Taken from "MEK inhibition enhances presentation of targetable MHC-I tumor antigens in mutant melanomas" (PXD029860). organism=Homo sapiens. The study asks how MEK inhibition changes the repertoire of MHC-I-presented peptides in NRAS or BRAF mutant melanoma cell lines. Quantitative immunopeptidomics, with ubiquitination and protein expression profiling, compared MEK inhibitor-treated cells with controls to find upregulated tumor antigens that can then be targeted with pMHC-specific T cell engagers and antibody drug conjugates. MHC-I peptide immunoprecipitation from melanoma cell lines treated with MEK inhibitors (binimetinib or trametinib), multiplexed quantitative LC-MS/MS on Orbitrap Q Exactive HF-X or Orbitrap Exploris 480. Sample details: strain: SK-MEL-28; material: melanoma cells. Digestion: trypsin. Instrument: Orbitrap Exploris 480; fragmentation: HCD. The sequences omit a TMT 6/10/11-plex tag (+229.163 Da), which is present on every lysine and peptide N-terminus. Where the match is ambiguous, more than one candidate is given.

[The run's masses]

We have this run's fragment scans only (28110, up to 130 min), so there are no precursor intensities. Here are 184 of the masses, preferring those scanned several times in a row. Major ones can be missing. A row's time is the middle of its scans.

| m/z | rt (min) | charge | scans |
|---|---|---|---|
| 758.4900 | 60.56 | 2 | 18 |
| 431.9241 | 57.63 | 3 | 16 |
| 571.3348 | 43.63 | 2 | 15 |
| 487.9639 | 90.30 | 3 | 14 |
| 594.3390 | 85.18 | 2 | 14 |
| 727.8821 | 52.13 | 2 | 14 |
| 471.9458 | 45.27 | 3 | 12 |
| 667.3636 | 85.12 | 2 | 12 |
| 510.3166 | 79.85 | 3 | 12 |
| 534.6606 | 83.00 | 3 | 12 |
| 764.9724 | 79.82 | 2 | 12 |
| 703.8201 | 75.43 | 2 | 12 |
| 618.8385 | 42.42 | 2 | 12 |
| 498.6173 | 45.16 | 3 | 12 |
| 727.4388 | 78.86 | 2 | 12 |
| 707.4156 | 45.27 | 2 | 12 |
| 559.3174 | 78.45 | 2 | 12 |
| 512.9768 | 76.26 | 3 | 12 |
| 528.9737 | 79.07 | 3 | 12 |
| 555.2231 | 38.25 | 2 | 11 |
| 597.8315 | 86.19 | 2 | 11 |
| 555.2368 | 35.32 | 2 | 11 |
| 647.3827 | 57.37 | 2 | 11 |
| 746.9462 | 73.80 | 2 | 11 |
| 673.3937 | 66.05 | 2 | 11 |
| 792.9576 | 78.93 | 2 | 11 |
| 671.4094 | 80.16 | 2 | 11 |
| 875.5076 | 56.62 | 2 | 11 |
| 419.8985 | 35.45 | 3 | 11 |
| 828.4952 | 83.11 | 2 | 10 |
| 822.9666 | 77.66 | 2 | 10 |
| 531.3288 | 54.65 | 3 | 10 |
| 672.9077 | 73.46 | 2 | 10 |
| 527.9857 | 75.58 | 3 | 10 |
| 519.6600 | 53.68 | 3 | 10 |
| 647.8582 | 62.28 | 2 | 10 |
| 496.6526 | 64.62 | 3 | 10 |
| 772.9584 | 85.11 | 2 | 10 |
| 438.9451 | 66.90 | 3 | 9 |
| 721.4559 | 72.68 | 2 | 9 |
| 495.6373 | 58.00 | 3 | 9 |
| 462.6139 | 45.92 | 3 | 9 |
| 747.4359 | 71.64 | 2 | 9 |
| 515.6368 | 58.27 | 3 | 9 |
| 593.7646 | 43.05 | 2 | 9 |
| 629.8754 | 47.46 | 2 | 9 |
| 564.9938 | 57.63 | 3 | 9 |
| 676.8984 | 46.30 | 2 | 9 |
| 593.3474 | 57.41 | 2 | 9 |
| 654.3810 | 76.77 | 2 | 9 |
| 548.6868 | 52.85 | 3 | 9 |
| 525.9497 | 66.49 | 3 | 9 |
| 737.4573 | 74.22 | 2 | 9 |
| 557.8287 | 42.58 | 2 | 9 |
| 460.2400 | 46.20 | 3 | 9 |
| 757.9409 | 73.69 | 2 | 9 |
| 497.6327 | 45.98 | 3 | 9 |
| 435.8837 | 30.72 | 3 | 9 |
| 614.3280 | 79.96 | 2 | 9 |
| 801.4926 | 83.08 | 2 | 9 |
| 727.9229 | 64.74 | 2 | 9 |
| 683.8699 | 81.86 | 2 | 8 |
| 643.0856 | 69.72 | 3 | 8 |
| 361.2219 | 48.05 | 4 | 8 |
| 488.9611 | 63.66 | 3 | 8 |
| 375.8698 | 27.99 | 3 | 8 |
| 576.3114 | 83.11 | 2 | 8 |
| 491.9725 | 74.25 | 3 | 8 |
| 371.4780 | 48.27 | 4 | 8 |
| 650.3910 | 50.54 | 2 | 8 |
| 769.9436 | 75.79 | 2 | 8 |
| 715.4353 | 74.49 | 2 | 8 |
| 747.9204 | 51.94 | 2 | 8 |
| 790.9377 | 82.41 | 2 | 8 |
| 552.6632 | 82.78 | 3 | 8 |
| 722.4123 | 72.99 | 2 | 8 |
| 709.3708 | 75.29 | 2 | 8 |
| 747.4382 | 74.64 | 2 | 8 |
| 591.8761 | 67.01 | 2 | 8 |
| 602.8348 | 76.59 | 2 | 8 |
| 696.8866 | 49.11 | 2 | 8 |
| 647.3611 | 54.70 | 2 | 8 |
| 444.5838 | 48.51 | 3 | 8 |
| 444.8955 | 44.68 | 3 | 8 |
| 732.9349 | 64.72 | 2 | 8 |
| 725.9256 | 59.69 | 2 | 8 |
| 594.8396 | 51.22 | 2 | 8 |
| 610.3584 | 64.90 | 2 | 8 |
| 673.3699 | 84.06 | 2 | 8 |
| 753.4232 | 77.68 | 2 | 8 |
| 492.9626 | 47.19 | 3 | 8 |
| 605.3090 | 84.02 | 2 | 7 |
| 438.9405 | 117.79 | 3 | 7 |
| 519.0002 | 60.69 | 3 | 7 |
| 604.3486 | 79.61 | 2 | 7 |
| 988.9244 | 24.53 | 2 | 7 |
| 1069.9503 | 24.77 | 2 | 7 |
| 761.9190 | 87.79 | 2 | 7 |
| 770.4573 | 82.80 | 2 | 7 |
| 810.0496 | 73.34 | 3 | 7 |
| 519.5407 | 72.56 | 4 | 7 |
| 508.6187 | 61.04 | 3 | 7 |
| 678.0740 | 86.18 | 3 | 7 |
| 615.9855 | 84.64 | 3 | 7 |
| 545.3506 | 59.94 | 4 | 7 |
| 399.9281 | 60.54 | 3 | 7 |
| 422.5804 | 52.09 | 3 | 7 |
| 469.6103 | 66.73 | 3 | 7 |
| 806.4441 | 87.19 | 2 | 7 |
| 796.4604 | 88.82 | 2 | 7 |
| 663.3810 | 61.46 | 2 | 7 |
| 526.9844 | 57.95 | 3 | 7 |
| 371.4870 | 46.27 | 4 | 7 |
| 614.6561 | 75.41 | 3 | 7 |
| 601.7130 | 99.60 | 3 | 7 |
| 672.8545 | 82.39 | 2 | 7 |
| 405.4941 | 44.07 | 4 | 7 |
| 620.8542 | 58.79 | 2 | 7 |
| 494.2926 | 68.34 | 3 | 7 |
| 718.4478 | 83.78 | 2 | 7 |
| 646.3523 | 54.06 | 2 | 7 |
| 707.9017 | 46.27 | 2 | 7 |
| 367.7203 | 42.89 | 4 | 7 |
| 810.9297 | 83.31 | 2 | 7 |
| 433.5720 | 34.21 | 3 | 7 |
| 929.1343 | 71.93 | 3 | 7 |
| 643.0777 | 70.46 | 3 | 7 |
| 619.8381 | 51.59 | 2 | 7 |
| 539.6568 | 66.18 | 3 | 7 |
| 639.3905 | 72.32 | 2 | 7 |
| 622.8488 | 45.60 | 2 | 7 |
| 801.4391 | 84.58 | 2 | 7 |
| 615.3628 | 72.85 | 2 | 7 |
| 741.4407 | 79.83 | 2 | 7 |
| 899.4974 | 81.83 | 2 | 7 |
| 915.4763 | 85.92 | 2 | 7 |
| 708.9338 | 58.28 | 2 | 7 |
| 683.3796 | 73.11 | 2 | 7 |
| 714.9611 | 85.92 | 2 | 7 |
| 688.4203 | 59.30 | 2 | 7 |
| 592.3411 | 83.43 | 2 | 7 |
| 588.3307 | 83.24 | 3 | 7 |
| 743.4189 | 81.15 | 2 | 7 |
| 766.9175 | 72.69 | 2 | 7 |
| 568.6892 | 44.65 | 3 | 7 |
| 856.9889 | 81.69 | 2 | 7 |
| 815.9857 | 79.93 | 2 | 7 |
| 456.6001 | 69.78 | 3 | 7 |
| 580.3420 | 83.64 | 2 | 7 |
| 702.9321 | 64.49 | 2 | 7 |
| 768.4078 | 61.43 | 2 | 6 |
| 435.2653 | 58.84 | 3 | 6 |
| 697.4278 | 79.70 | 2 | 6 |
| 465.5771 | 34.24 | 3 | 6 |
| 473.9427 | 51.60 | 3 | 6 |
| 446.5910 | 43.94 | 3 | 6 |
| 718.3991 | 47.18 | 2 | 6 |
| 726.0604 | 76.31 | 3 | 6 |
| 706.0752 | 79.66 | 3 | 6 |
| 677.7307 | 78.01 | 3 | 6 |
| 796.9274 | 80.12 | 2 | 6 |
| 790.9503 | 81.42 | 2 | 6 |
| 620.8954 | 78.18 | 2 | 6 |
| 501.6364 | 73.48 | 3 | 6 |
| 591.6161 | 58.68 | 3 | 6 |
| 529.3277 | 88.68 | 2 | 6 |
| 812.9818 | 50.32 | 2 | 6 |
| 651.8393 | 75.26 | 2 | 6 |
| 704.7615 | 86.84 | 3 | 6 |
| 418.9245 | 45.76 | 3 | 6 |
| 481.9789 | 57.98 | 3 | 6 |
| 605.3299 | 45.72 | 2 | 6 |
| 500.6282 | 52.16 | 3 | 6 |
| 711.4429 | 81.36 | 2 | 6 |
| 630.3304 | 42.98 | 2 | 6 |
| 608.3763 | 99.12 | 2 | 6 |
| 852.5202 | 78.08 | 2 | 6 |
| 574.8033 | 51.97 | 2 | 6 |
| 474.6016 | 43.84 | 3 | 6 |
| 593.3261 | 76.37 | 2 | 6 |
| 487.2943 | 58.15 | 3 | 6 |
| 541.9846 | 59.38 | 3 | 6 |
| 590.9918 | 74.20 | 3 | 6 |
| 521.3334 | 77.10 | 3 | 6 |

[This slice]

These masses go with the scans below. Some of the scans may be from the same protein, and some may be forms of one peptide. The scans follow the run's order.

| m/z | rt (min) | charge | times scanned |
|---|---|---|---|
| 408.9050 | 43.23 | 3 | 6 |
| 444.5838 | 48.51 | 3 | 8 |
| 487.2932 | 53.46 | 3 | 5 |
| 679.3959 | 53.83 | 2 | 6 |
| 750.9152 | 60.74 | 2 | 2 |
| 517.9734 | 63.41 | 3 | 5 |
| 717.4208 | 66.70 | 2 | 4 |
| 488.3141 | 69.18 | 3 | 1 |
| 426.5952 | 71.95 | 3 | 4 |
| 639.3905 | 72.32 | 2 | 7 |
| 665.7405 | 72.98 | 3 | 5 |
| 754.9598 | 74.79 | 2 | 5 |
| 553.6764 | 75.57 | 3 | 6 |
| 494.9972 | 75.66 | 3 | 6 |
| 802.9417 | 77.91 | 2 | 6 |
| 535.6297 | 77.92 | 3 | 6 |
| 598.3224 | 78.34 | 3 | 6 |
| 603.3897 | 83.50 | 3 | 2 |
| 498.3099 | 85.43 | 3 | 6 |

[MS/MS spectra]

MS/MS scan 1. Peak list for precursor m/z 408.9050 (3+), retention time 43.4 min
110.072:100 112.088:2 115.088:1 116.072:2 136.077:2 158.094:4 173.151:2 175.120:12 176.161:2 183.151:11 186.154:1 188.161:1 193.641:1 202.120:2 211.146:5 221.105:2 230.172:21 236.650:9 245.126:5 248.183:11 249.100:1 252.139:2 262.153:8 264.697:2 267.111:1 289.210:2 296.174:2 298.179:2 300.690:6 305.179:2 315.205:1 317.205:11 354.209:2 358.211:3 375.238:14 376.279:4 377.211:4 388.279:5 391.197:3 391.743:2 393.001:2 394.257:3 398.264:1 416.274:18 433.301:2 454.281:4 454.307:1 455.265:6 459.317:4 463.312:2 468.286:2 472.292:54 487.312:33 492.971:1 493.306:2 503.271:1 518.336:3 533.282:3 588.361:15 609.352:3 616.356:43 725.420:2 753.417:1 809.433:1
Peak assignments: 175.120 y1 | 262.153 y2 | 375.238 y3 | 472.292 y4 | 236.650 y4 2+ | 609.352 y5 | 305.179 y5 2+ | 809.433 y7 | 317.205 b1 | 416.274 b2 | 487.312 b3 | 616.356 b4 | 753.417 b5 | 377.211 b5 2+ | 158.094 y1-NH3 | 245.126 y2-NH3 | 358.211 y3-NH3 | 454.281 y4-H2O | 455.265 y4-NH3 | 296.174 y5-H2O 2+ | 398.264 b2-H2O | 289.210 a1 | 388.279 a2 | 459.317 a3 | 588.361 a4 | 725.420 a5 | 183.151 internal PL-CO | 211.146 internal PL | 249.100 internal EH-H2O | 267.111 internal EH | 298.179 internal PLS | 110.072 imm. H | 112.088 imm. R-NH3 | 230.172 whole tag
Assignment: SVAEHPLSR 99%
From: Nucleolar pre-ribosomal-associated protein 1 (URB1, O60287)

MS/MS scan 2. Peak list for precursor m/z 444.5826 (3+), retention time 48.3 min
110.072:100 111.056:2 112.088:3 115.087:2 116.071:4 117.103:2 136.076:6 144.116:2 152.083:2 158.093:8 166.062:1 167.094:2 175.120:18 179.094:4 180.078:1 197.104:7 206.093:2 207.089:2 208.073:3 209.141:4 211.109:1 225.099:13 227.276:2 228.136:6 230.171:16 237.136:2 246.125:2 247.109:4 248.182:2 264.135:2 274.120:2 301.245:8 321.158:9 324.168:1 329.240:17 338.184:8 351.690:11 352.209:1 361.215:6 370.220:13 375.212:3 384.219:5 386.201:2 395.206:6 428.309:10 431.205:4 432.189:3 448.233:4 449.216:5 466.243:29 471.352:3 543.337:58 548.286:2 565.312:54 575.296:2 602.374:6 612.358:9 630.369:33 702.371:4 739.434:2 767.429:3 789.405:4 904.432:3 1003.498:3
Peak assignments: 175.120 y1 | 338.184 y2 | 466.243 y3 | 565.312 y4 | 702.371 y5 | 351.690 y5 2+ | 789.405 y6 | 395.206 y6 2+ | 904.432 y7 | 1003.498 y8 | 329.240 b1 | 428.309 b2 | 543.337 b3 | 630.369 b4 | 767.429 b5 | 384.219 b5 2+ | 158.093 y1-NH3 | 321.158 y2-NH3 | 448.233 y3-H2O | 449.216 y3-NH3 | 548.286 y4-NH3 | 386.201 y6-H2O 2+ | 612.358 b4-H2O | 375.212 b5-H2O 2+ | 301.245 a1 | 602.374 a4 | 739.434 a5 | 197.104 internal SH-CO | 207.089 internal SH-H2O | 209.141 internal HV-CO | 225.099 internal SH | 228.136 internal VQ | 237.136 internal HV | 324.168 internal SHV | 110.072 imm. H | 112.088 imm. R-NH3 | 136.076 imm. Y | 230.171 whole tag
Assignment: VVDSHVQYR 99%
From: Pre-mRNA-processing-splicing factor 8 (PRPF8, Q6P2Q9)

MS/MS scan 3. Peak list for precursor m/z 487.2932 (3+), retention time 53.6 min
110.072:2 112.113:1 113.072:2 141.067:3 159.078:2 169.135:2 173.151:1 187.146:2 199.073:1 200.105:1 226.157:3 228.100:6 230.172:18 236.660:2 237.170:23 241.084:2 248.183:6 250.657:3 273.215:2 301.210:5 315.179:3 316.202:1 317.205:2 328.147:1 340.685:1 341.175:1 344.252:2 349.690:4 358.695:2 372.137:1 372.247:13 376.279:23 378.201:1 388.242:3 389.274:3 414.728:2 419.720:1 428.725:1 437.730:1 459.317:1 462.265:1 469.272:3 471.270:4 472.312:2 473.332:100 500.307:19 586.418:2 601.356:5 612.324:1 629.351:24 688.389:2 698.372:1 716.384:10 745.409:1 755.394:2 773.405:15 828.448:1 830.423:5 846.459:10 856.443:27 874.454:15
Peak assignments: 376.279 y1 | 473.332 y2 | 237.170 y2 2+ | 629.351 b3 | 315.179 b3 2+ | 716.384 b4 | 358.695 b4 2+ | 773.405 b5 | 612.324 b3-NH3 | 698.372 b4-H2O | 349.690 b4-H2O 2+ | 755.394 b5-H2O | 378.201 b5-H2O 2+ | 601.356 a3 | 688.389 a4 | 745.409 a5
Assignment: QDRSGITPK 70%; QDRSGTIPK 25%
From: Lipopolysaccharide-responsive and beige-like anchor protein (LRBA, P50851), if the peptide is right

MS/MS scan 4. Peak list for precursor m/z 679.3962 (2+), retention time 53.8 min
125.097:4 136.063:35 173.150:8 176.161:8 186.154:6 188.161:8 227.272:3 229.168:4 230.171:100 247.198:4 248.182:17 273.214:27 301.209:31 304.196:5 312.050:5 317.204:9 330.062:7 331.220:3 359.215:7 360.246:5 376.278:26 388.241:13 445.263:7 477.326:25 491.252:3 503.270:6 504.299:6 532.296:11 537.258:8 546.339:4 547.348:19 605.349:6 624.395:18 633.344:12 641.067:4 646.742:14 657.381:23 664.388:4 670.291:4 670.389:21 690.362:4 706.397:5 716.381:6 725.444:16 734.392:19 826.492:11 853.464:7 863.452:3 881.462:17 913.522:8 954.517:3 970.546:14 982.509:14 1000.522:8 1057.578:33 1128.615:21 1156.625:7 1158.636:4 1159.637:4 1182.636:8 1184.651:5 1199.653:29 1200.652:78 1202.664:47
Peak assignments: 376.278 y1 | 477.326 y2 | 624.395 y3 | 725.444 y4 | 826.492 y5 | 913.522 y6 | 970.546 y7 | 1057.578 y8 | 301.209 b1 | 388.241 b2 | 445.263 b3 | 532.296 b4 | 633.344 b5 | 734.392 b6 | 881.462 b7 | 982.509 b8 | 716.381 b6-H2O | 863.452 b7-H2O | 273.214 a1 | 360.246 a2 | 504.299 a4 | 605.349 a5 | 706.397 a6 | 853.464 a7 | 954.517 a8 | 670.389 p-H2O 2+ | 230.171 whole tag
Assignment: ASGSTTFTK 99%
From: Pre-mRNA-processing-splicing factor 8 (PRPF8, Q6P2Q9)

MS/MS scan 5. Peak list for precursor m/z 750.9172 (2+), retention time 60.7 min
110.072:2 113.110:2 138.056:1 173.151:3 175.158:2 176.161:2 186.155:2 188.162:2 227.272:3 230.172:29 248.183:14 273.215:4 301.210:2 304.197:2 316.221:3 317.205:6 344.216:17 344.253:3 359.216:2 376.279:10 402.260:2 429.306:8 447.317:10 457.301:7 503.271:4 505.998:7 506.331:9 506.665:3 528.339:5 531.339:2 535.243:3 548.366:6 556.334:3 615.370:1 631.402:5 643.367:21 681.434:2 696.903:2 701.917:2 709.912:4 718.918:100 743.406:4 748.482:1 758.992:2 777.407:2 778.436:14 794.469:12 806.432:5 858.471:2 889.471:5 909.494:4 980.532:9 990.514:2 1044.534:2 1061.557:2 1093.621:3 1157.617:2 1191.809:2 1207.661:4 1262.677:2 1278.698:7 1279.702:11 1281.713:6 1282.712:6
Peak assignments: 376.279 y1 | 447.317 y2 | 548.366 y3 | 858.471 y5 | 1044.534 y7 | 1157.617 y8 | 344.216 b1 | 457.301 b2 | 528.339 b3 | 643.367 b4 | 806.432 b5 | 531.339 y3-NH3 | 631.402 y4-CH4SO | 794.469 y5-CH4SO | 909.494 y6-CH4SO | 980.532 y7-CH4SO | 1093.621 y8-CH4SO | 889.471 b6-CH4SO | 990.514 b7-CH4SO | 1061.557 b8-CH4SO | 316.221 a1 | 429.306 a2 | 615.370 a4 | 778.436 a5 | 718.918 p-CH4SO 2+ | 230.172 whole tag
Assignment: NIADYM[Oxidation]TAK 99%
From: Pre-mRNA-processing-splicing factor 8 (PRPF8, Q6P2Q9)

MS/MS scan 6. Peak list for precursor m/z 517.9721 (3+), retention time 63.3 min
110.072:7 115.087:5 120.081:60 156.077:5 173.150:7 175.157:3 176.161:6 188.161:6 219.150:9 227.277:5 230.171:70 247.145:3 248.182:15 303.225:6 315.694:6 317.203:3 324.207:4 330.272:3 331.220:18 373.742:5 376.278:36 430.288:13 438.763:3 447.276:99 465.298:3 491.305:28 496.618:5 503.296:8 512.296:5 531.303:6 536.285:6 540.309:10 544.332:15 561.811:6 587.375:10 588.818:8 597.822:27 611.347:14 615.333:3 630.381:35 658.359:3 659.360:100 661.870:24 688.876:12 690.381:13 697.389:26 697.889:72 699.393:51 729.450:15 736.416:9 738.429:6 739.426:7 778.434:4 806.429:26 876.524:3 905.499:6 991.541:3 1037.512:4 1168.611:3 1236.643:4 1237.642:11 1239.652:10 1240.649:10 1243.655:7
Peak assignments: 376.278 y1 | 491.305 y2 | 324.207 y3 2+ | 373.742 y4 2+ | 447.276 y5 2+ | 561.811 y7 2+ | 611.347 y8 2+ | 331.220 b1 | 430.288 b2 | 544.332 b3 | 659.360 b4 | 806.429 b5 | 905.499 b6 | 531.303 b7 2+ | 588.818 b8 2+ | 630.381 y3-NH3 | 315.694 y3-NH3 2+ | 729.450 y4-NH3 | 876.524 y5-NH3 | 438.763 y5-NH3 2+ | 991.541 y6-NH3 | 303.225 a1 | 778.434 a5 | 512.296 p-NH3 3+ | 219.150 internal FV-CO | 247.145 internal FV | 120.081 imm. F | 230.171 whole tag
Assignment: TVNDFVRDK 99%
From: Electrogenic aspartate/glutamate antiporter SLC25A13, mitochondrial (SLC25A13, Q9UJS0) (or a close relative)

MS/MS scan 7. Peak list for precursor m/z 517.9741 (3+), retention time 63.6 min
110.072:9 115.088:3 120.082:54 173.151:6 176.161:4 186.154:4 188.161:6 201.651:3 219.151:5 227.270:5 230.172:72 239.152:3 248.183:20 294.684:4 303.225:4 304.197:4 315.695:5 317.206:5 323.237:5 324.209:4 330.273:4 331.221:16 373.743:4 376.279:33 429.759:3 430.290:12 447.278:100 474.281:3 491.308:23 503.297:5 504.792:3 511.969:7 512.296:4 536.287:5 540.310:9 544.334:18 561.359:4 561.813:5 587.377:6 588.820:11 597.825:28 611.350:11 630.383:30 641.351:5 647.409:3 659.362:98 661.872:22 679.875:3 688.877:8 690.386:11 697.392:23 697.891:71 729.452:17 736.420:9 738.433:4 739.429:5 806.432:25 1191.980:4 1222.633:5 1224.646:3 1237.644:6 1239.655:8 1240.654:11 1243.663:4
The same precursor as scan 6 and at about the same time. Shared peaks include scan 6's b8 2+, y1, y2, y3 2+, y4 2+, y5 2+, y7 2+ and y8 2+.
Peak assignments: 376.279 y1 | 491.308 y2 | 647.409 y3 | 324.209 y3 2+ | 373.743 y4 2+ | 447.278 y5 2+ | 504.792 y6 2+ | 561.813 y7 2+ | 611.350 y8 2+ | 331.221 b1 | 430.290 b2 | 544.334 b3 | 659.362 b4 | 806.432 b5 | 588.820 b8 2+ | 474.281 y2-NH3 | 630.383 y3-NH3 | 315.695 y3-NH3 2+ | 729.452 y4-NH3 | 641.351 b4-H2O | 303.225 a1 | 511.969 p-H2O 3+ | 512.296 p-NH3 3+ | 120.082 imm. F | 230.172 whole tag
Assignment: TVNDFVRDK 99%
From: Electrogenic aspartate/glutamate antiporter SLC25A13, mitochondrial (SLC25A13, Q9UJS0) (or a close relative)

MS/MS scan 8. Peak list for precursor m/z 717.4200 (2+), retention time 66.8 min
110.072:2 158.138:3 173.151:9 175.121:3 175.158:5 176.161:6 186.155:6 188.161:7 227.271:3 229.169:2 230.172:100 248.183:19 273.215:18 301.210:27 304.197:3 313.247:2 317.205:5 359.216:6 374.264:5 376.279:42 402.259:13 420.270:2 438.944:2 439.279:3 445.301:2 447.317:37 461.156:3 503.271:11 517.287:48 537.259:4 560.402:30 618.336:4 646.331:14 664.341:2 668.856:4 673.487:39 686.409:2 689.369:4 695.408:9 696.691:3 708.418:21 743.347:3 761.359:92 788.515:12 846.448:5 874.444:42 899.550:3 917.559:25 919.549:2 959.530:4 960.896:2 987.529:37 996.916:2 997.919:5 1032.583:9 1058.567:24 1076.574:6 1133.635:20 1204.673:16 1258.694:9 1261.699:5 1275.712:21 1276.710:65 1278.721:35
Peak assignments: 376.279 y1 | 447.317 y2 | 560.402 y3 | 673.487 y4 | 788.515 y5 | 917.559 y6 | 1032.583 y7 | 1133.635 y8 | 301.210 b1 | 402.259 b2 | 517.287 b3 | 646.331 b4 | 761.359 b5 | 874.444 b6 | 987.529 b7 | 1058.567 b8 | 899.550 y6-H2O | 743.347 b5-H2O | 273.215 a1 | 374.264 a2 | 618.336 a4 | 846.448 a6 | 959.530 a7 | 708.418 p-H2O 2+ | 461.156 internal TDED | 230.172 whole tag
Assignment: ATDEDILAK 99%
From: Lipopolysaccharide-responsive and beige-like anchor protein (LRBA, P50851)

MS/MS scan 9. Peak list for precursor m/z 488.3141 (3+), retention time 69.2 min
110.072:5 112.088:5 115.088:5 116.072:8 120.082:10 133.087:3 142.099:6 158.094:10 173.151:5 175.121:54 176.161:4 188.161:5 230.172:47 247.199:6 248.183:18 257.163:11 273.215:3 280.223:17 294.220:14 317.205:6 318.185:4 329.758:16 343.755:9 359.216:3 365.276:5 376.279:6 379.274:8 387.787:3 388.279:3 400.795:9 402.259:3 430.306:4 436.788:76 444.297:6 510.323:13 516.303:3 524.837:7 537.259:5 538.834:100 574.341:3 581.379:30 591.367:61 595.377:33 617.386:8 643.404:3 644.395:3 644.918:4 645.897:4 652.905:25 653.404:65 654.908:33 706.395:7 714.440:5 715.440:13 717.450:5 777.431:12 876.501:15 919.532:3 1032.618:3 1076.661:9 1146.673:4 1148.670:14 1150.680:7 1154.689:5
Peak assignments: 175.121 y1 | 444.297 y4 | 591.367 y5 | 876.501 y7 | 294.220 b1 2+ | 436.788 b3 2+ | 510.323 b4 2+ | 1076.661 b5 | 538.834 b5 2+ | 644.918 b7 2+ | 158.094 y1-NH3 | 574.341 y5-NH3 | 112.088 imm. R-NH3 | 120.082 imm. F | 230.172 whole tag
Assignment: KWVFGVLR 90%
From: Nucleolar pre-ribosomal-associated protein 1 (URB1, O60287)

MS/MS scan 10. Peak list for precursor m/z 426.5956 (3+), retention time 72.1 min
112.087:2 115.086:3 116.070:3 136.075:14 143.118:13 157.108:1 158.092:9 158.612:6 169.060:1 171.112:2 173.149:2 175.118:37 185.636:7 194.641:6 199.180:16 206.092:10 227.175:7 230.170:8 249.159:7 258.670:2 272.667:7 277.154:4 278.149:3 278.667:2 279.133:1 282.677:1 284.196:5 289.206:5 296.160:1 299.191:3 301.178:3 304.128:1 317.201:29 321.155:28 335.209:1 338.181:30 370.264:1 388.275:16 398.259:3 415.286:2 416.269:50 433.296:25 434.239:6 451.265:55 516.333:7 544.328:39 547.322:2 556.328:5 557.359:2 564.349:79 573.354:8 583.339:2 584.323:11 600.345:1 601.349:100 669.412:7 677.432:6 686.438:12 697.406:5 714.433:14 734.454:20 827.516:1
Peak assignments: 175.118 y1 | 338.181 y2 | 451.265 y3 | 564.349 y4 | 282.677 y4 2+ | 677.432 y5 | 734.454 y6 | 317.201 b1 | 416.269 b2 | 544.328 b3 | 601.349 b4 | 714.433 b5 | 827.516 b6 | 157.108 y1-H2O | 158.092 y1-NH3 | 321.155 y2-NH3 | 434.239 y3-NH3 | 547.322 y4-NH3 | 398.259 b2-H2O | 583.339 b4-H2O | 584.323 b4-NH3 | 697.406 b5-NH3 | 289.206 a1 | 388.275 a2 | 516.333 a3 | 573.354 a4 | 686.438 a5 | 143.118 internal GI-CO | 171.112 internal GI | 199.180 internal II-CO | 227.175 internal II | 249.159 internal IY-CO | 277.154 internal IY | 284.196 internal GII | 112.087 imm. R-NH3 | 136.075 imm. Y | 230.170 whole tag
Assignment: SVQGIIIYR 99%
From: ADP/ATP translocase 2 (SLC25A5, P05141) (or a close relative)

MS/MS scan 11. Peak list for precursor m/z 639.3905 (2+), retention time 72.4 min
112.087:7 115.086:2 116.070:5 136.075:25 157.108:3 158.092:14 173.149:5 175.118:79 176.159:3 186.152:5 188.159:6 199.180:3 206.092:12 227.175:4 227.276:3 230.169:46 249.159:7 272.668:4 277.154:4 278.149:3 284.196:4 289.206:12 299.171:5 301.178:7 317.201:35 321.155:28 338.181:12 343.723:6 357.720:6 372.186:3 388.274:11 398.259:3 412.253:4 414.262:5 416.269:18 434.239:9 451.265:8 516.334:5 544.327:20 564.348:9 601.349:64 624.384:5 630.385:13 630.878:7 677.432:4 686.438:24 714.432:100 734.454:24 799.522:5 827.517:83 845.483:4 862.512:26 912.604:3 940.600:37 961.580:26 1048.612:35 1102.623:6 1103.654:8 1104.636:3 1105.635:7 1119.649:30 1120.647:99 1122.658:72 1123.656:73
The same neutral mass as scan 10, in a different charge state and at about the same time. The peaks in common include scan 10's b5, b6, y1, y2, y3, y4, y5 and y6.
Peak assignments: 175.118 y1 | 338.181 y2 | 451.265 y3 | 564.348 y4 | 677.432 y5 | 734.454 y6 | 862.512 y7 | 961.580 y8 | 317.201 b1 | 416.269 b2 | 544.327 b3 | 601.349 b4 | 714.432 b5 | 827.517 b6 | 940.600 b7 | 1103.654 b8 | 157.108 y1-H2O | 158.092 y1-NH3 | 321.155 y2-NH3 | 434.239 y3-NH3 | 845.483 y7-NH3 | 398.259 b2-H2O | 289.206 a1 | 388.274 a2 | 516.334 a3 | 686.438 a5 | 799.522 a6 | 912.604 a7 | 630.385 p-H2O 2+ | 630.878 p-NH3 2+ | 199.180 internal II-CO | 227.175 internal II | 249.159 internal IY-CO | 277.154 internal IY | 284.196 internal GII | 299.171 internal QGI | 412.253 internal QGII | 112.087 imm. R-NH3 | 136.075 imm. Y | 230.169 whole tag
Assignment: SVQGIIIYR 99%
From: ADP/ATP translocase 2 (SLC25A5, P05141) (or a close relative)

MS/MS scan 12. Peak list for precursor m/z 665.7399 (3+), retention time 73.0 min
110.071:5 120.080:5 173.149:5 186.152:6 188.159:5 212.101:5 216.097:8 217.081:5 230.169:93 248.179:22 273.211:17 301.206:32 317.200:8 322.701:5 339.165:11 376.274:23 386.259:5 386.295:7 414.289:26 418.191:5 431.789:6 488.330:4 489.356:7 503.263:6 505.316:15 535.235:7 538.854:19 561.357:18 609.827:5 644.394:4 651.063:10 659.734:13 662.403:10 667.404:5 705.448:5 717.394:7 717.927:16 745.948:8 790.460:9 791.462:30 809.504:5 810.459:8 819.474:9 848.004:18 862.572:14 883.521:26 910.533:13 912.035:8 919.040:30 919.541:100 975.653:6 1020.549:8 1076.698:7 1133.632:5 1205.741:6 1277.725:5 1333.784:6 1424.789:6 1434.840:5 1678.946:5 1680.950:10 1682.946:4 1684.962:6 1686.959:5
Peak assignments: 376.274 y1 | 505.316 y2 | 862.572 y3 | 431.789 y3 2+ | 975.653 y4 | 488.330 y4 2+ | 1076.698 y5 | 538.854 y5 2+ | 1205.741 y6 | 667.404 y7 2+ | 1434.840 y8 | 717.927 y8 2+ | 791.462 y9 2+ | 848.004 y10 2+ | 301.206 b1 | 414.289 b2 | 561.357 b3 | 662.403 b4 | 790.460 b5 | 1020.549 b7 | 1133.632 b8 | 745.948 b9 2+ | 644.394 b4-H2O | 273.211 a1 | 386.295 a2 | 659.734 p-H2O 3+ | 120.080 imm. F | 230.169 whole tag
Assignment: AIFTQETIKEK 99%
From: TATA element modulatory factor (TMF1, P82094)

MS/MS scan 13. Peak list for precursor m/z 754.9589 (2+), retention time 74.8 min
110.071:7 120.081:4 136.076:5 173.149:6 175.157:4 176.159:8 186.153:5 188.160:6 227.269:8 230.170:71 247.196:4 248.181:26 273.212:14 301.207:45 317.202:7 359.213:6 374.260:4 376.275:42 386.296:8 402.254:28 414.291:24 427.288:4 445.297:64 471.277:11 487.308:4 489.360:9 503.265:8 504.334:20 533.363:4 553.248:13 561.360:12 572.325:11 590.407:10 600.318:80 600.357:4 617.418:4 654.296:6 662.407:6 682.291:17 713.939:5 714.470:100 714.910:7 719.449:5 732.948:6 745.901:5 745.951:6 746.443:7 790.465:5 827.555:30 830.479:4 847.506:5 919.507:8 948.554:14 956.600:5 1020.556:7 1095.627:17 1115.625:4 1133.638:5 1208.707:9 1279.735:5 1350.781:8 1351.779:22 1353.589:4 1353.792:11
Against scan 12, this peptide measures about 486.29 Da lighter. The peaks in common include that scan's b1, b2, b3, b4, b5, b7, b8 and y1. Shifted by that mass: that scan's y4 to 489.360 (y2 here), y5 to 590.407 (y3 here), y6 to 719.449 (y4 here), y8 to 948.554 (y6 here).
Peak assignments: 376.275 y1 | 489.360 y2 | 590.407 y3 | 719.449 y4 | 847.506 y5 | 948.554 y6 | 1095.627 y7 | 1208.707 y8 | 301.207 b1 | 414.291 b2 | 561.360 b3 | 662.407 b4 | 790.465 b5 | 919.507 b6 | 1020.556 b7 | 1133.638 b8 | 830.479 y5-NH3 | 1115.625 b8-H2O | 273.212 a1 | 386.296 a2 | 533.363 a3 | 745.951 p-H2O 2+ | 746.443 p-NH3 2+ | 120.081 imm. F | 230.170 whole tag
Assignment: AIFTQETIK 99%
From: TATA element modulatory factor (TMF1, P82094)

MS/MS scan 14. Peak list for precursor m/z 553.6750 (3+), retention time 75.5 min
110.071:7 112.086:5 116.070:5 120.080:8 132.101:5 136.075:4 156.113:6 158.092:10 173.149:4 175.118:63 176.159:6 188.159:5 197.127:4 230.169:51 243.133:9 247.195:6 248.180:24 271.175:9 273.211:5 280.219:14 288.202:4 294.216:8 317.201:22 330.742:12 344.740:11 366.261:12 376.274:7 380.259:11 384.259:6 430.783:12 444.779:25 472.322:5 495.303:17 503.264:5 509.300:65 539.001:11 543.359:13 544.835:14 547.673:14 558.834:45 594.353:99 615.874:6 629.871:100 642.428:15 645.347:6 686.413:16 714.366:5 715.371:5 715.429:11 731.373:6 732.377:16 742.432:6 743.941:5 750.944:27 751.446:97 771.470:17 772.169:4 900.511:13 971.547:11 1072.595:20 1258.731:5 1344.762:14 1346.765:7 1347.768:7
Peak assignments: 175.118 y1 | 288.202 y2 | 472.322 y4 | 543.359 y5 | 642.428 y6 | 771.470 y7 | 900.511 y8 | 971.547 y9 | 1072.595 y10 | 294.216 b1 2+ | 344.740 b2 2+ | 380.259 b3 2+ | 444.779 b4 2+ | 509.300 b5 2+ | 558.834 b6 2+ | 594.353 b7 2+ | 1258.731 b8 | 629.871 b8 2+ | 686.413 b9 2+ | 158.092 y1-NH3 | 271.175 y2-NH3 | 384.259 y3-NH3 | 547.673 p-H2O 3+ | 112.086 imm. R-NH3 | 230.169 whole tag
Assignment: KTAEEVAALIR 99%
From: Pre-mRNA-processing-splicing factor 8 (PRPF8, Q6P2Q9)

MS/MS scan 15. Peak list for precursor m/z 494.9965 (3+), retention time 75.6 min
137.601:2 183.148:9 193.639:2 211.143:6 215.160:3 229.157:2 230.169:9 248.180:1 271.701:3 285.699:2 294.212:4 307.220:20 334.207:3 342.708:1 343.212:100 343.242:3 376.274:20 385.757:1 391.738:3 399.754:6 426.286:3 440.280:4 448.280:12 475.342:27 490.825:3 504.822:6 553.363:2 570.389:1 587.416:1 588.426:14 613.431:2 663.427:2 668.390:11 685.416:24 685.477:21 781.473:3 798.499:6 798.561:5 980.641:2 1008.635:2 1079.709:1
Peak assignments: 376.274 y1 | 475.342 y2 | 588.426 y3 | 685.477 y4 | 343.242 y4 2+ | 798.561 y5 | 193.639 b1 2+ | 229.157 b2 2+ | 570.389 b3 | 285.699 b3 2+ | 685.416 b4 | 343.212 b4 2+ | 798.499 b5 | 399.754 b5 2+ | 448.280 b6 2+ | 1008.635 b7 | 504.822 b7 2+ | 440.280 b2-NH3 | 553.363 b3-NH3 | 668.390 b4-NH3 | 334.207 b4-H2O 2+ | 781.473 b5-NH3 | 980.641 a7 | 183.148 internal IP-CO | 211.143 internal IP | 230.169 whole tag
Assignment: RALDIPLVK 99%
From: Pre-mRNA-processing-splicing factor 8 (PRPF8, Q6P2Q9)

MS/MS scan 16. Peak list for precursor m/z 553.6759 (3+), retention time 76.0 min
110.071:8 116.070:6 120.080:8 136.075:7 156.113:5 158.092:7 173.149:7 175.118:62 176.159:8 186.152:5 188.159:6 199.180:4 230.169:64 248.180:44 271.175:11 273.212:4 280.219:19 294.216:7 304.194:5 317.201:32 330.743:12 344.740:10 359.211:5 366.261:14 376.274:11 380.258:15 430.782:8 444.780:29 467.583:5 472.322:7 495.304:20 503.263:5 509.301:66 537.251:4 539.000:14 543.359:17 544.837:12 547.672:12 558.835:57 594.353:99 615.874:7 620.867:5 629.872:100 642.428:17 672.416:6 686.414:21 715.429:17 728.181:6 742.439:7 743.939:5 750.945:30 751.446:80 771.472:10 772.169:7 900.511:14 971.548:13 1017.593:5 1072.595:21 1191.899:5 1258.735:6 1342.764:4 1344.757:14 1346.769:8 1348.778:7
Same precursor as scan 14 and at about the same time. Shared peaks include that scan's y1, y4, y5, y6, y7, y8, y9 and y10.
Peak assignments: 175.118 y1 | 472.322 y4 | 543.359 y5 | 642.428 y6 | 771.472 y7 | 900.511 y8 | 971.548 y9 | 1072.595 y10 | 294.216 b1 2+ | 344.740 b2 2+ | 380.258 b3 2+ | 444.780 b4 2+ | 1017.593 b5 | 509.301 b5 2+ | 558.835 b6 2+ | 594.353 b7 2+ | 1258.735 b8 | 629.872 b8 2+ | 686.414 b9 2+ | 158.092 y1-NH3 | 271.175 y2-NH3 | 620.867 b8-H2O 2+ | 547.672 p-H2O 3+ | 230.169 whole tag
Assignment: KTAEEVAALIR 99%
From: Pre-mRNA-processing-splicing factor 8 (PRPF8, Q6P2Q9)

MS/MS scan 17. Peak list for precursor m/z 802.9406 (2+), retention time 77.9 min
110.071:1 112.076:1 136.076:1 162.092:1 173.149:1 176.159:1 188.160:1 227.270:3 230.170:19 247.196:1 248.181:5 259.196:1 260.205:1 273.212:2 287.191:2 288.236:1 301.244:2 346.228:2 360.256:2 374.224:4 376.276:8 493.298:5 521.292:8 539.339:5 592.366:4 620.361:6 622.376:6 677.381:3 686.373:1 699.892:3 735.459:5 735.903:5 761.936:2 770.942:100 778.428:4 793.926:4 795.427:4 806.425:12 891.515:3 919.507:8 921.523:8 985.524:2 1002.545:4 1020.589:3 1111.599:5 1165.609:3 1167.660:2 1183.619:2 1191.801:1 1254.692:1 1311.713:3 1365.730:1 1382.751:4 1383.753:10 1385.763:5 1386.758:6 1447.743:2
Peak assignments: 376.276 y1 | 539.339 y2 | 686.373 y3 | 985.524 y6 | 287.191 b1 | 374.224 b2 | 521.292 b3 | 620.361 b4 | 677.381 b5 | 806.425 b6 | 919.507 b7 | 622.376 y3-CH4SO | 735.459 y4-CH4SO | 921.523 y6-CH4SO | 1020.589 y7-CH4SO | 1167.660 y8-CH4SO | 1254.692 y9-CH4SO | 1002.545 b8-CH4SO | 1165.609 b9-CH4SO | 259.196 a1 | 346.228 a2 | 493.298 a3 | 592.366 a4 | 778.428 a6 | 891.515 a7 | 770.942 p-CH4SO 2+ | 136.076 imm. Y | 230.170 whole tag
Assignment: GSFVGELM[Oxidation]YK 99%
From: Electrogenic aspartate/glutamate antiporter SLC25A13, mitochondrial (SLC25A13, Q9UJS0)

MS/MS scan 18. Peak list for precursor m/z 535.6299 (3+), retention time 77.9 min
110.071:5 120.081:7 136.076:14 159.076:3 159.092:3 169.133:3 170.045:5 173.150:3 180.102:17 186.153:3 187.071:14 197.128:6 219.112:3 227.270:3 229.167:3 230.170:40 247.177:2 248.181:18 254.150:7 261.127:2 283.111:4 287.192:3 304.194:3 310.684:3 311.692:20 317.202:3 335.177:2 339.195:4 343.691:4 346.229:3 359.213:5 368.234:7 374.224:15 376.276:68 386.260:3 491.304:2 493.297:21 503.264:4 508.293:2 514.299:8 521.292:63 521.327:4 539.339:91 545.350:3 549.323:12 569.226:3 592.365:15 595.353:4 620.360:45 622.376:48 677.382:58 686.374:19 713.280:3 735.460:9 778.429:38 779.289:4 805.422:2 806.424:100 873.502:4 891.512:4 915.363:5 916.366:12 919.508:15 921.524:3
Same neutral mass as scan 17, at another charge and at about the same time. The peaks in common include that scan's b3, b4, b5, b6, b7, y1, y2 and y3.
Peak assignments: 376.276 y1 | 539.339 y2 | 686.374 y3 | 343.691 y3 2+ | 287.192 b1 | 374.224 b2 | 521.292 b3 | 620.360 b4 | 677.382 b5 | 806.424 b6 | 919.508 b7 | 521.327 y2-H2O | 622.376 y3-CH4SO | 311.692 y3-CH4SO 2+ | 335.177 y3-NH3 2+ | 735.460 y4-CH4SO | 921.524 y6-CH4SO | 346.229 a2 | 493.297 a3 | 592.365 a4 | 778.429 a6 | 891.512 a7 | 514.299 p-CH4SO 3+ | 159.076 internal GE-CO | 187.071 internal GE | 261.127 internal LM[Oxidation] | 120.081 imm. F | 136.076 imm. Y | 230.170 whole tag
Assignment: GSFVGELM[Oxidation]YK 99%
From: Electrogenic aspartate/glutamate antiporter SLC25A13, mitochondrial (SLC25A13, Q9UJS0)

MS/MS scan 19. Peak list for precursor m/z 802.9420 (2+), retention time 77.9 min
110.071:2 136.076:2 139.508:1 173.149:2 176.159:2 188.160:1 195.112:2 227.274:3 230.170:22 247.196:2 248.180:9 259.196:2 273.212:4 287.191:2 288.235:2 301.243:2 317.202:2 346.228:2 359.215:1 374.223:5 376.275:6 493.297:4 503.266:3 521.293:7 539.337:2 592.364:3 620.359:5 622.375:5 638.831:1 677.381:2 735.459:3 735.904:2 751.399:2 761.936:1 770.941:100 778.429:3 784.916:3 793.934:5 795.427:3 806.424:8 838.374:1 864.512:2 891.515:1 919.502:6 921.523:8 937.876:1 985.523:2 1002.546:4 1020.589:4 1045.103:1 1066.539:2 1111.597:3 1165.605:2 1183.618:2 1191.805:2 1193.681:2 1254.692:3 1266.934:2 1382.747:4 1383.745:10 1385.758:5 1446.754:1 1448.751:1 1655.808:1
Same neutral mass as scan 18, at another charge and at about the same time. Recurring here: scan 18's b2, b3, b4, b5, b6, b7, y1 and y2.
Peak assignments: 376.275 y1 | 539.337 y2 | 985.523 y6 | 287.191 b1 | 374.223 b2 | 521.293 b3 | 620.359 b4 | 677.381 b5 | 806.424 b6 | 919.502 b7 | 1066.539 b8 | 622.375 y3-CH4SO | 735.459 y4-CH4SO | 921.523 y6-CH4SO | 1020.589 y7-CH4SO | 1254.692 y9-CH4SO | 1002.546 b8-CH4SO | 1165.605 b9-CH4SO | 259.196 a1 | 346.228 a2 | 493.297 a3 | 592.364 a4 | 778.429 a6 | 891.515 a7 | 770.941 p-CH4SO 2+ | 793.934 p-H2O 2+ | 136.076 imm. Y | 230.170 whole tag
Assignment: GSFVGELM[Oxidation]YK 99%
From: Electrogenic aspartate/glutamate antiporter SLC25A13, mitochondrial (SLC25A13, Q9UJS0)

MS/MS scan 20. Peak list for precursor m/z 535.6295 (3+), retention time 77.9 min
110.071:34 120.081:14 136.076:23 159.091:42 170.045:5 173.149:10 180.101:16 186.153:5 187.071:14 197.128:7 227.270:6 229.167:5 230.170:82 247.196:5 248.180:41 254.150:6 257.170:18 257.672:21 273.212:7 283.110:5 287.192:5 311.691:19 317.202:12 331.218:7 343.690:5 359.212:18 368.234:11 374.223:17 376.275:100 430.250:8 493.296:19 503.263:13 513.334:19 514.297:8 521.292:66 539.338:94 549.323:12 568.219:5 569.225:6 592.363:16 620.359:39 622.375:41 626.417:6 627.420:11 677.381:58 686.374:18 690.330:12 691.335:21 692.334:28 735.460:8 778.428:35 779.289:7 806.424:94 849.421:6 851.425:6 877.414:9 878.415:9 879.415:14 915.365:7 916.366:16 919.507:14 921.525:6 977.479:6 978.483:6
Same neutral mass as scan 17, in a different charge state and at about the same time. Shared peaks include scan 17's b3, b4, b5, b6, b7, y1, y2 and y3.
Peak assignments: 376.275 y1 | 539.338 y2 | 686.374 y3 | 343.690 y3 2+ | 287.192 b1 | 374.223 b2 | 521.292 b3 | 620.359 b4 | 677.381 b5 | 806.424 b6 | 919.507 b7 | 622.375 y3-CH4SO | 311.691 y3-CH4SO 2+ | 735.460 y4-CH4SO | 921.525 y6-CH4SO | 493.296 a3 | 592.363 a4 | 778.428 a6 | 514.297 p-CH4SO 3+ | 187.071 internal GE | 120.081 imm. F | 136.076 imm. Y | 230.170 whole tag
Assignment: GSFVGELM[Oxidation]YK 99%
From: Electrogenic aspartate/glutamate antiporter SLC25A13, mitochondrial (SLC25A13, Q9UJS0)

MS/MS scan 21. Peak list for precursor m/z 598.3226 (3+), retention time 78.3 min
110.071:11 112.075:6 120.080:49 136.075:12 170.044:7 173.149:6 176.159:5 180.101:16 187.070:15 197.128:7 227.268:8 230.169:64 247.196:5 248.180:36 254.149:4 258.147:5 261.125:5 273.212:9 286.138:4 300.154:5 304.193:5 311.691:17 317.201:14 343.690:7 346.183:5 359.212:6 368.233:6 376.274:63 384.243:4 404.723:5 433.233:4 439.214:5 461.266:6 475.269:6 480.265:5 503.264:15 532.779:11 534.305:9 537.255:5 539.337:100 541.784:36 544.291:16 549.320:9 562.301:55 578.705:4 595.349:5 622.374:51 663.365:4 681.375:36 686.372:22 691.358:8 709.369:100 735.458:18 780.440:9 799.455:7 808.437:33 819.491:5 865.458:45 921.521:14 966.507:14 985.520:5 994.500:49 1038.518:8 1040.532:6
Compared with scan 19, this peptide measures about 188.08 Da heavier. Shared peaks include scan 19's y1, y2 and y6. Moved by the same mass: scan 19's b1 to 475.269 (b3 here), b2 to 562.301 (b4 here), b3 to 709.369 (b5 here), b4 to 808.437 (b6 here), b5 to 865.458 (b7 here).
Peak assignments: 376.274 y1 | 539.337 y2 | 686.372 y3 | 343.690 y3 2+ | 799.455 y4 | 985.520 y6 | 317.201 b1 | 475.269 b3 | 562.301 b4 | 709.369 b5 | 808.437 b6 | 865.458 b7 | 994.500 b8 | 622.374 y3-CH4SO | 311.691 y3-CH4SO 2+ | 735.458 y4-CH4SO | 921.521 y6-CH4SO | 544.291 b4-H2O | 691.358 b5-H2O | 534.305 a4 | 681.375 a5 | 780.440 a6 | 966.507 a8 | 187.070 internal GE | 261.125 internal LM[Oxidation] | 286.138 internal VGE | 300.154 internal GEL | 120.080 imm. F | 136.075 imm. Y | 230.169 whole tag
Assignment: STGSFVGELM[Oxidation]YK 99%
From: Electrogenic aspartate/glutamate antiporter SLC25A13, mitochondrial (SLC25A13, Q9UJS0)

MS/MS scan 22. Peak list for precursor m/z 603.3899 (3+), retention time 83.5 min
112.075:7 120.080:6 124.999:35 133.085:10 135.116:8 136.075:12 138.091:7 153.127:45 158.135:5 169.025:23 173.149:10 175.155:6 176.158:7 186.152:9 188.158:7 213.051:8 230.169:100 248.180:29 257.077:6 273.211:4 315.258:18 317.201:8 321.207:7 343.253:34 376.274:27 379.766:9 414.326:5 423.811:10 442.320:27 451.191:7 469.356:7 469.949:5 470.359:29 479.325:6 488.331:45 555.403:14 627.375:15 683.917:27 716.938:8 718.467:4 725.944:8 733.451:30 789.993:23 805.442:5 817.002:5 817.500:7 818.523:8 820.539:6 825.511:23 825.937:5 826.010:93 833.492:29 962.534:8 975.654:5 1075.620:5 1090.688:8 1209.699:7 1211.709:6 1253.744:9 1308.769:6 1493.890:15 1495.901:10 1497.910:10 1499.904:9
Peak assignments: 376.274 y1 | 423.811 y3 2+ | 975.654 y4 | 488.331 y4 2+ | 1090.688 y5 | 1253.744 y6 | 627.375 y6 2+ | 683.917 y7 2+ | 733.451 y8 2+ | 343.253 b1 | 442.320 b2 | 555.403 b3 | 718.467 b4 | 833.492 b5 | 962.534 b6 | 1075.620 b7 | 716.938 b8 2+ | 479.325 y4-H2O 2+ | 315.258 a1 | 414.326 a2 | 136.075 imm. Y | 230.169 whole tag
Assignment: LVLYDEIKK 50%; LVLYDELKK 50%
From: ADP/ATP translocase 2 (SLC25A5, P05141) (or a close relative)

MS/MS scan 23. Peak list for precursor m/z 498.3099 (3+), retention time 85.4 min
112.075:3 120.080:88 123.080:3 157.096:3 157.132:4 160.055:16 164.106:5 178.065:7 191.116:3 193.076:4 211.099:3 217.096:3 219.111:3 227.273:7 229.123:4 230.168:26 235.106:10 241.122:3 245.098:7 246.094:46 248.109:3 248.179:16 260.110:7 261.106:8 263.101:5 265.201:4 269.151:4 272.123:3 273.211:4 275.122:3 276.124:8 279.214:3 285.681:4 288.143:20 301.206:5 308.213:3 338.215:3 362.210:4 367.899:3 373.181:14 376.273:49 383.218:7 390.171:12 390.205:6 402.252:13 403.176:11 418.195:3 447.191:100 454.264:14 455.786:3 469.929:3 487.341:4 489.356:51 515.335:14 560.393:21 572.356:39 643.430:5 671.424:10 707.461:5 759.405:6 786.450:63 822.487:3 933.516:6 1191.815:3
Peak assignments: 376.273 y1 | 489.356 y2 | 560.393 y3 | 707.461 y4 | 822.487 y5 | 301.206 b1 | 402.252 b2 | 515.335 b3 | 572.356 b4 | 671.424 b5 | 786.450 b6 | 933.516 b7 | 273.211 a1 | 487.341 a3 | 643.430 a5 | 157.096 internal GV | 191.116 internal FA-CO | 219.111 internal FA | 235.106 internal DF-CO | 263.101 internal DF | 272.123 internal GVD | 120.080 imm. F | 230.168 whole tag
Assignment: ATIGVDFALK 99%
From: Ras-related protein Rab-32 (RAB32, Q13637) (or a close relative)

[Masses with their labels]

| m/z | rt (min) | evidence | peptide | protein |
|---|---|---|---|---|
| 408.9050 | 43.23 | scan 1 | SVAEHPLSR | URB1 |
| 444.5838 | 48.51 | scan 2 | VVDSHVQYR | PRPF8 |
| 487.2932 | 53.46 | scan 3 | QDRSGITPK (uncertain) | LRBA, if the peptide is right |
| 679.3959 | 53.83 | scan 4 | ASGSTTFTK | PRPF8 |
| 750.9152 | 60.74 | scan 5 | NIADYM[Oxidation]TAK | PRPF8 |
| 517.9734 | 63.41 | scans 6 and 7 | TVNDFVRDK | SLC25A13 (or a close relative) |
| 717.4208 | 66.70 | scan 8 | ATDEDILAK | LRBA |
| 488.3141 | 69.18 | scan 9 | KWVFGVLR | URB1 |
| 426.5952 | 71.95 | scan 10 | SVQGIIIYR | SLC25A5 (or a close relative) |
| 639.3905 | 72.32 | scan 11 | SVQGIIIYR | SLC25A5 (or a close relative) |
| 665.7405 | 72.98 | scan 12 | AIFTQETIKEK | TMF1 |
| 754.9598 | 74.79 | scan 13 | AIFTQETIK | TMF1 |
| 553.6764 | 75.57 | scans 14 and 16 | KTAEEVAALIR | PRPF8 |
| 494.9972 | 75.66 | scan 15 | RALDIPLVK | PRPF8 |
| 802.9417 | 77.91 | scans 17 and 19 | GSFVGELM[Oxidation]YK | SLC25A13 |
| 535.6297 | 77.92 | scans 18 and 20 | GSFVGELM[Oxidation]YK | SLC25A13 |
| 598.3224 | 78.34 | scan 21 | STGSFVGELM[Oxidation]YK | SLC25A13 |
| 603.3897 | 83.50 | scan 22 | LVLYDEIKK (I or L uncertain) | SLC25A5 (or a close relative) |
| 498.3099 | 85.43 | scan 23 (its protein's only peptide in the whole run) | ATIGVDFALK | RAB32 (or a close relative) (rests on one peptide) |

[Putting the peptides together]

- Scans 1 and 9: 2 peptides of Nucleolar pre-ribosomal-associated protein 1 (URB1, O60287). These scans cover residues 1786-1793 and 2107-2115 of its 2271 residues.
- Scans 2, 4, 5, 14, 15 and 16: 5 peptides of Pre-mRNA-processing-splicing factor 8 (PRPF8, Q6P2Q9). These scans cover residues 420-428, 557-565, 1004-1012, 1250-1258 and 1840-1850 of its 2335 residues.
- Scans 6, 7, 17, 18, 19, 20 and 21: 3 peptides of Electrogenic aspartate/glutamate antiporter SLC25A13, mitochondrial (SLC25A13, Q9UJS0). These scans cover residues 361-372 and 410-418 of its 675 residues. 1 of the peptides could also come from a close relative.
- Scans 10, 11 and 22: 2 peptides of ADP/ATP translocase 2 (SLC25A5, P05141). These scans cover residues 180-188 and 288-296 of its 298 residues. Each could also come from a close relative.
- Scans 12 and 13: 2 peptides of TATA element modulatory factor (TMF1, P82094). These scans cover residues 909-919 of its 1093 residues.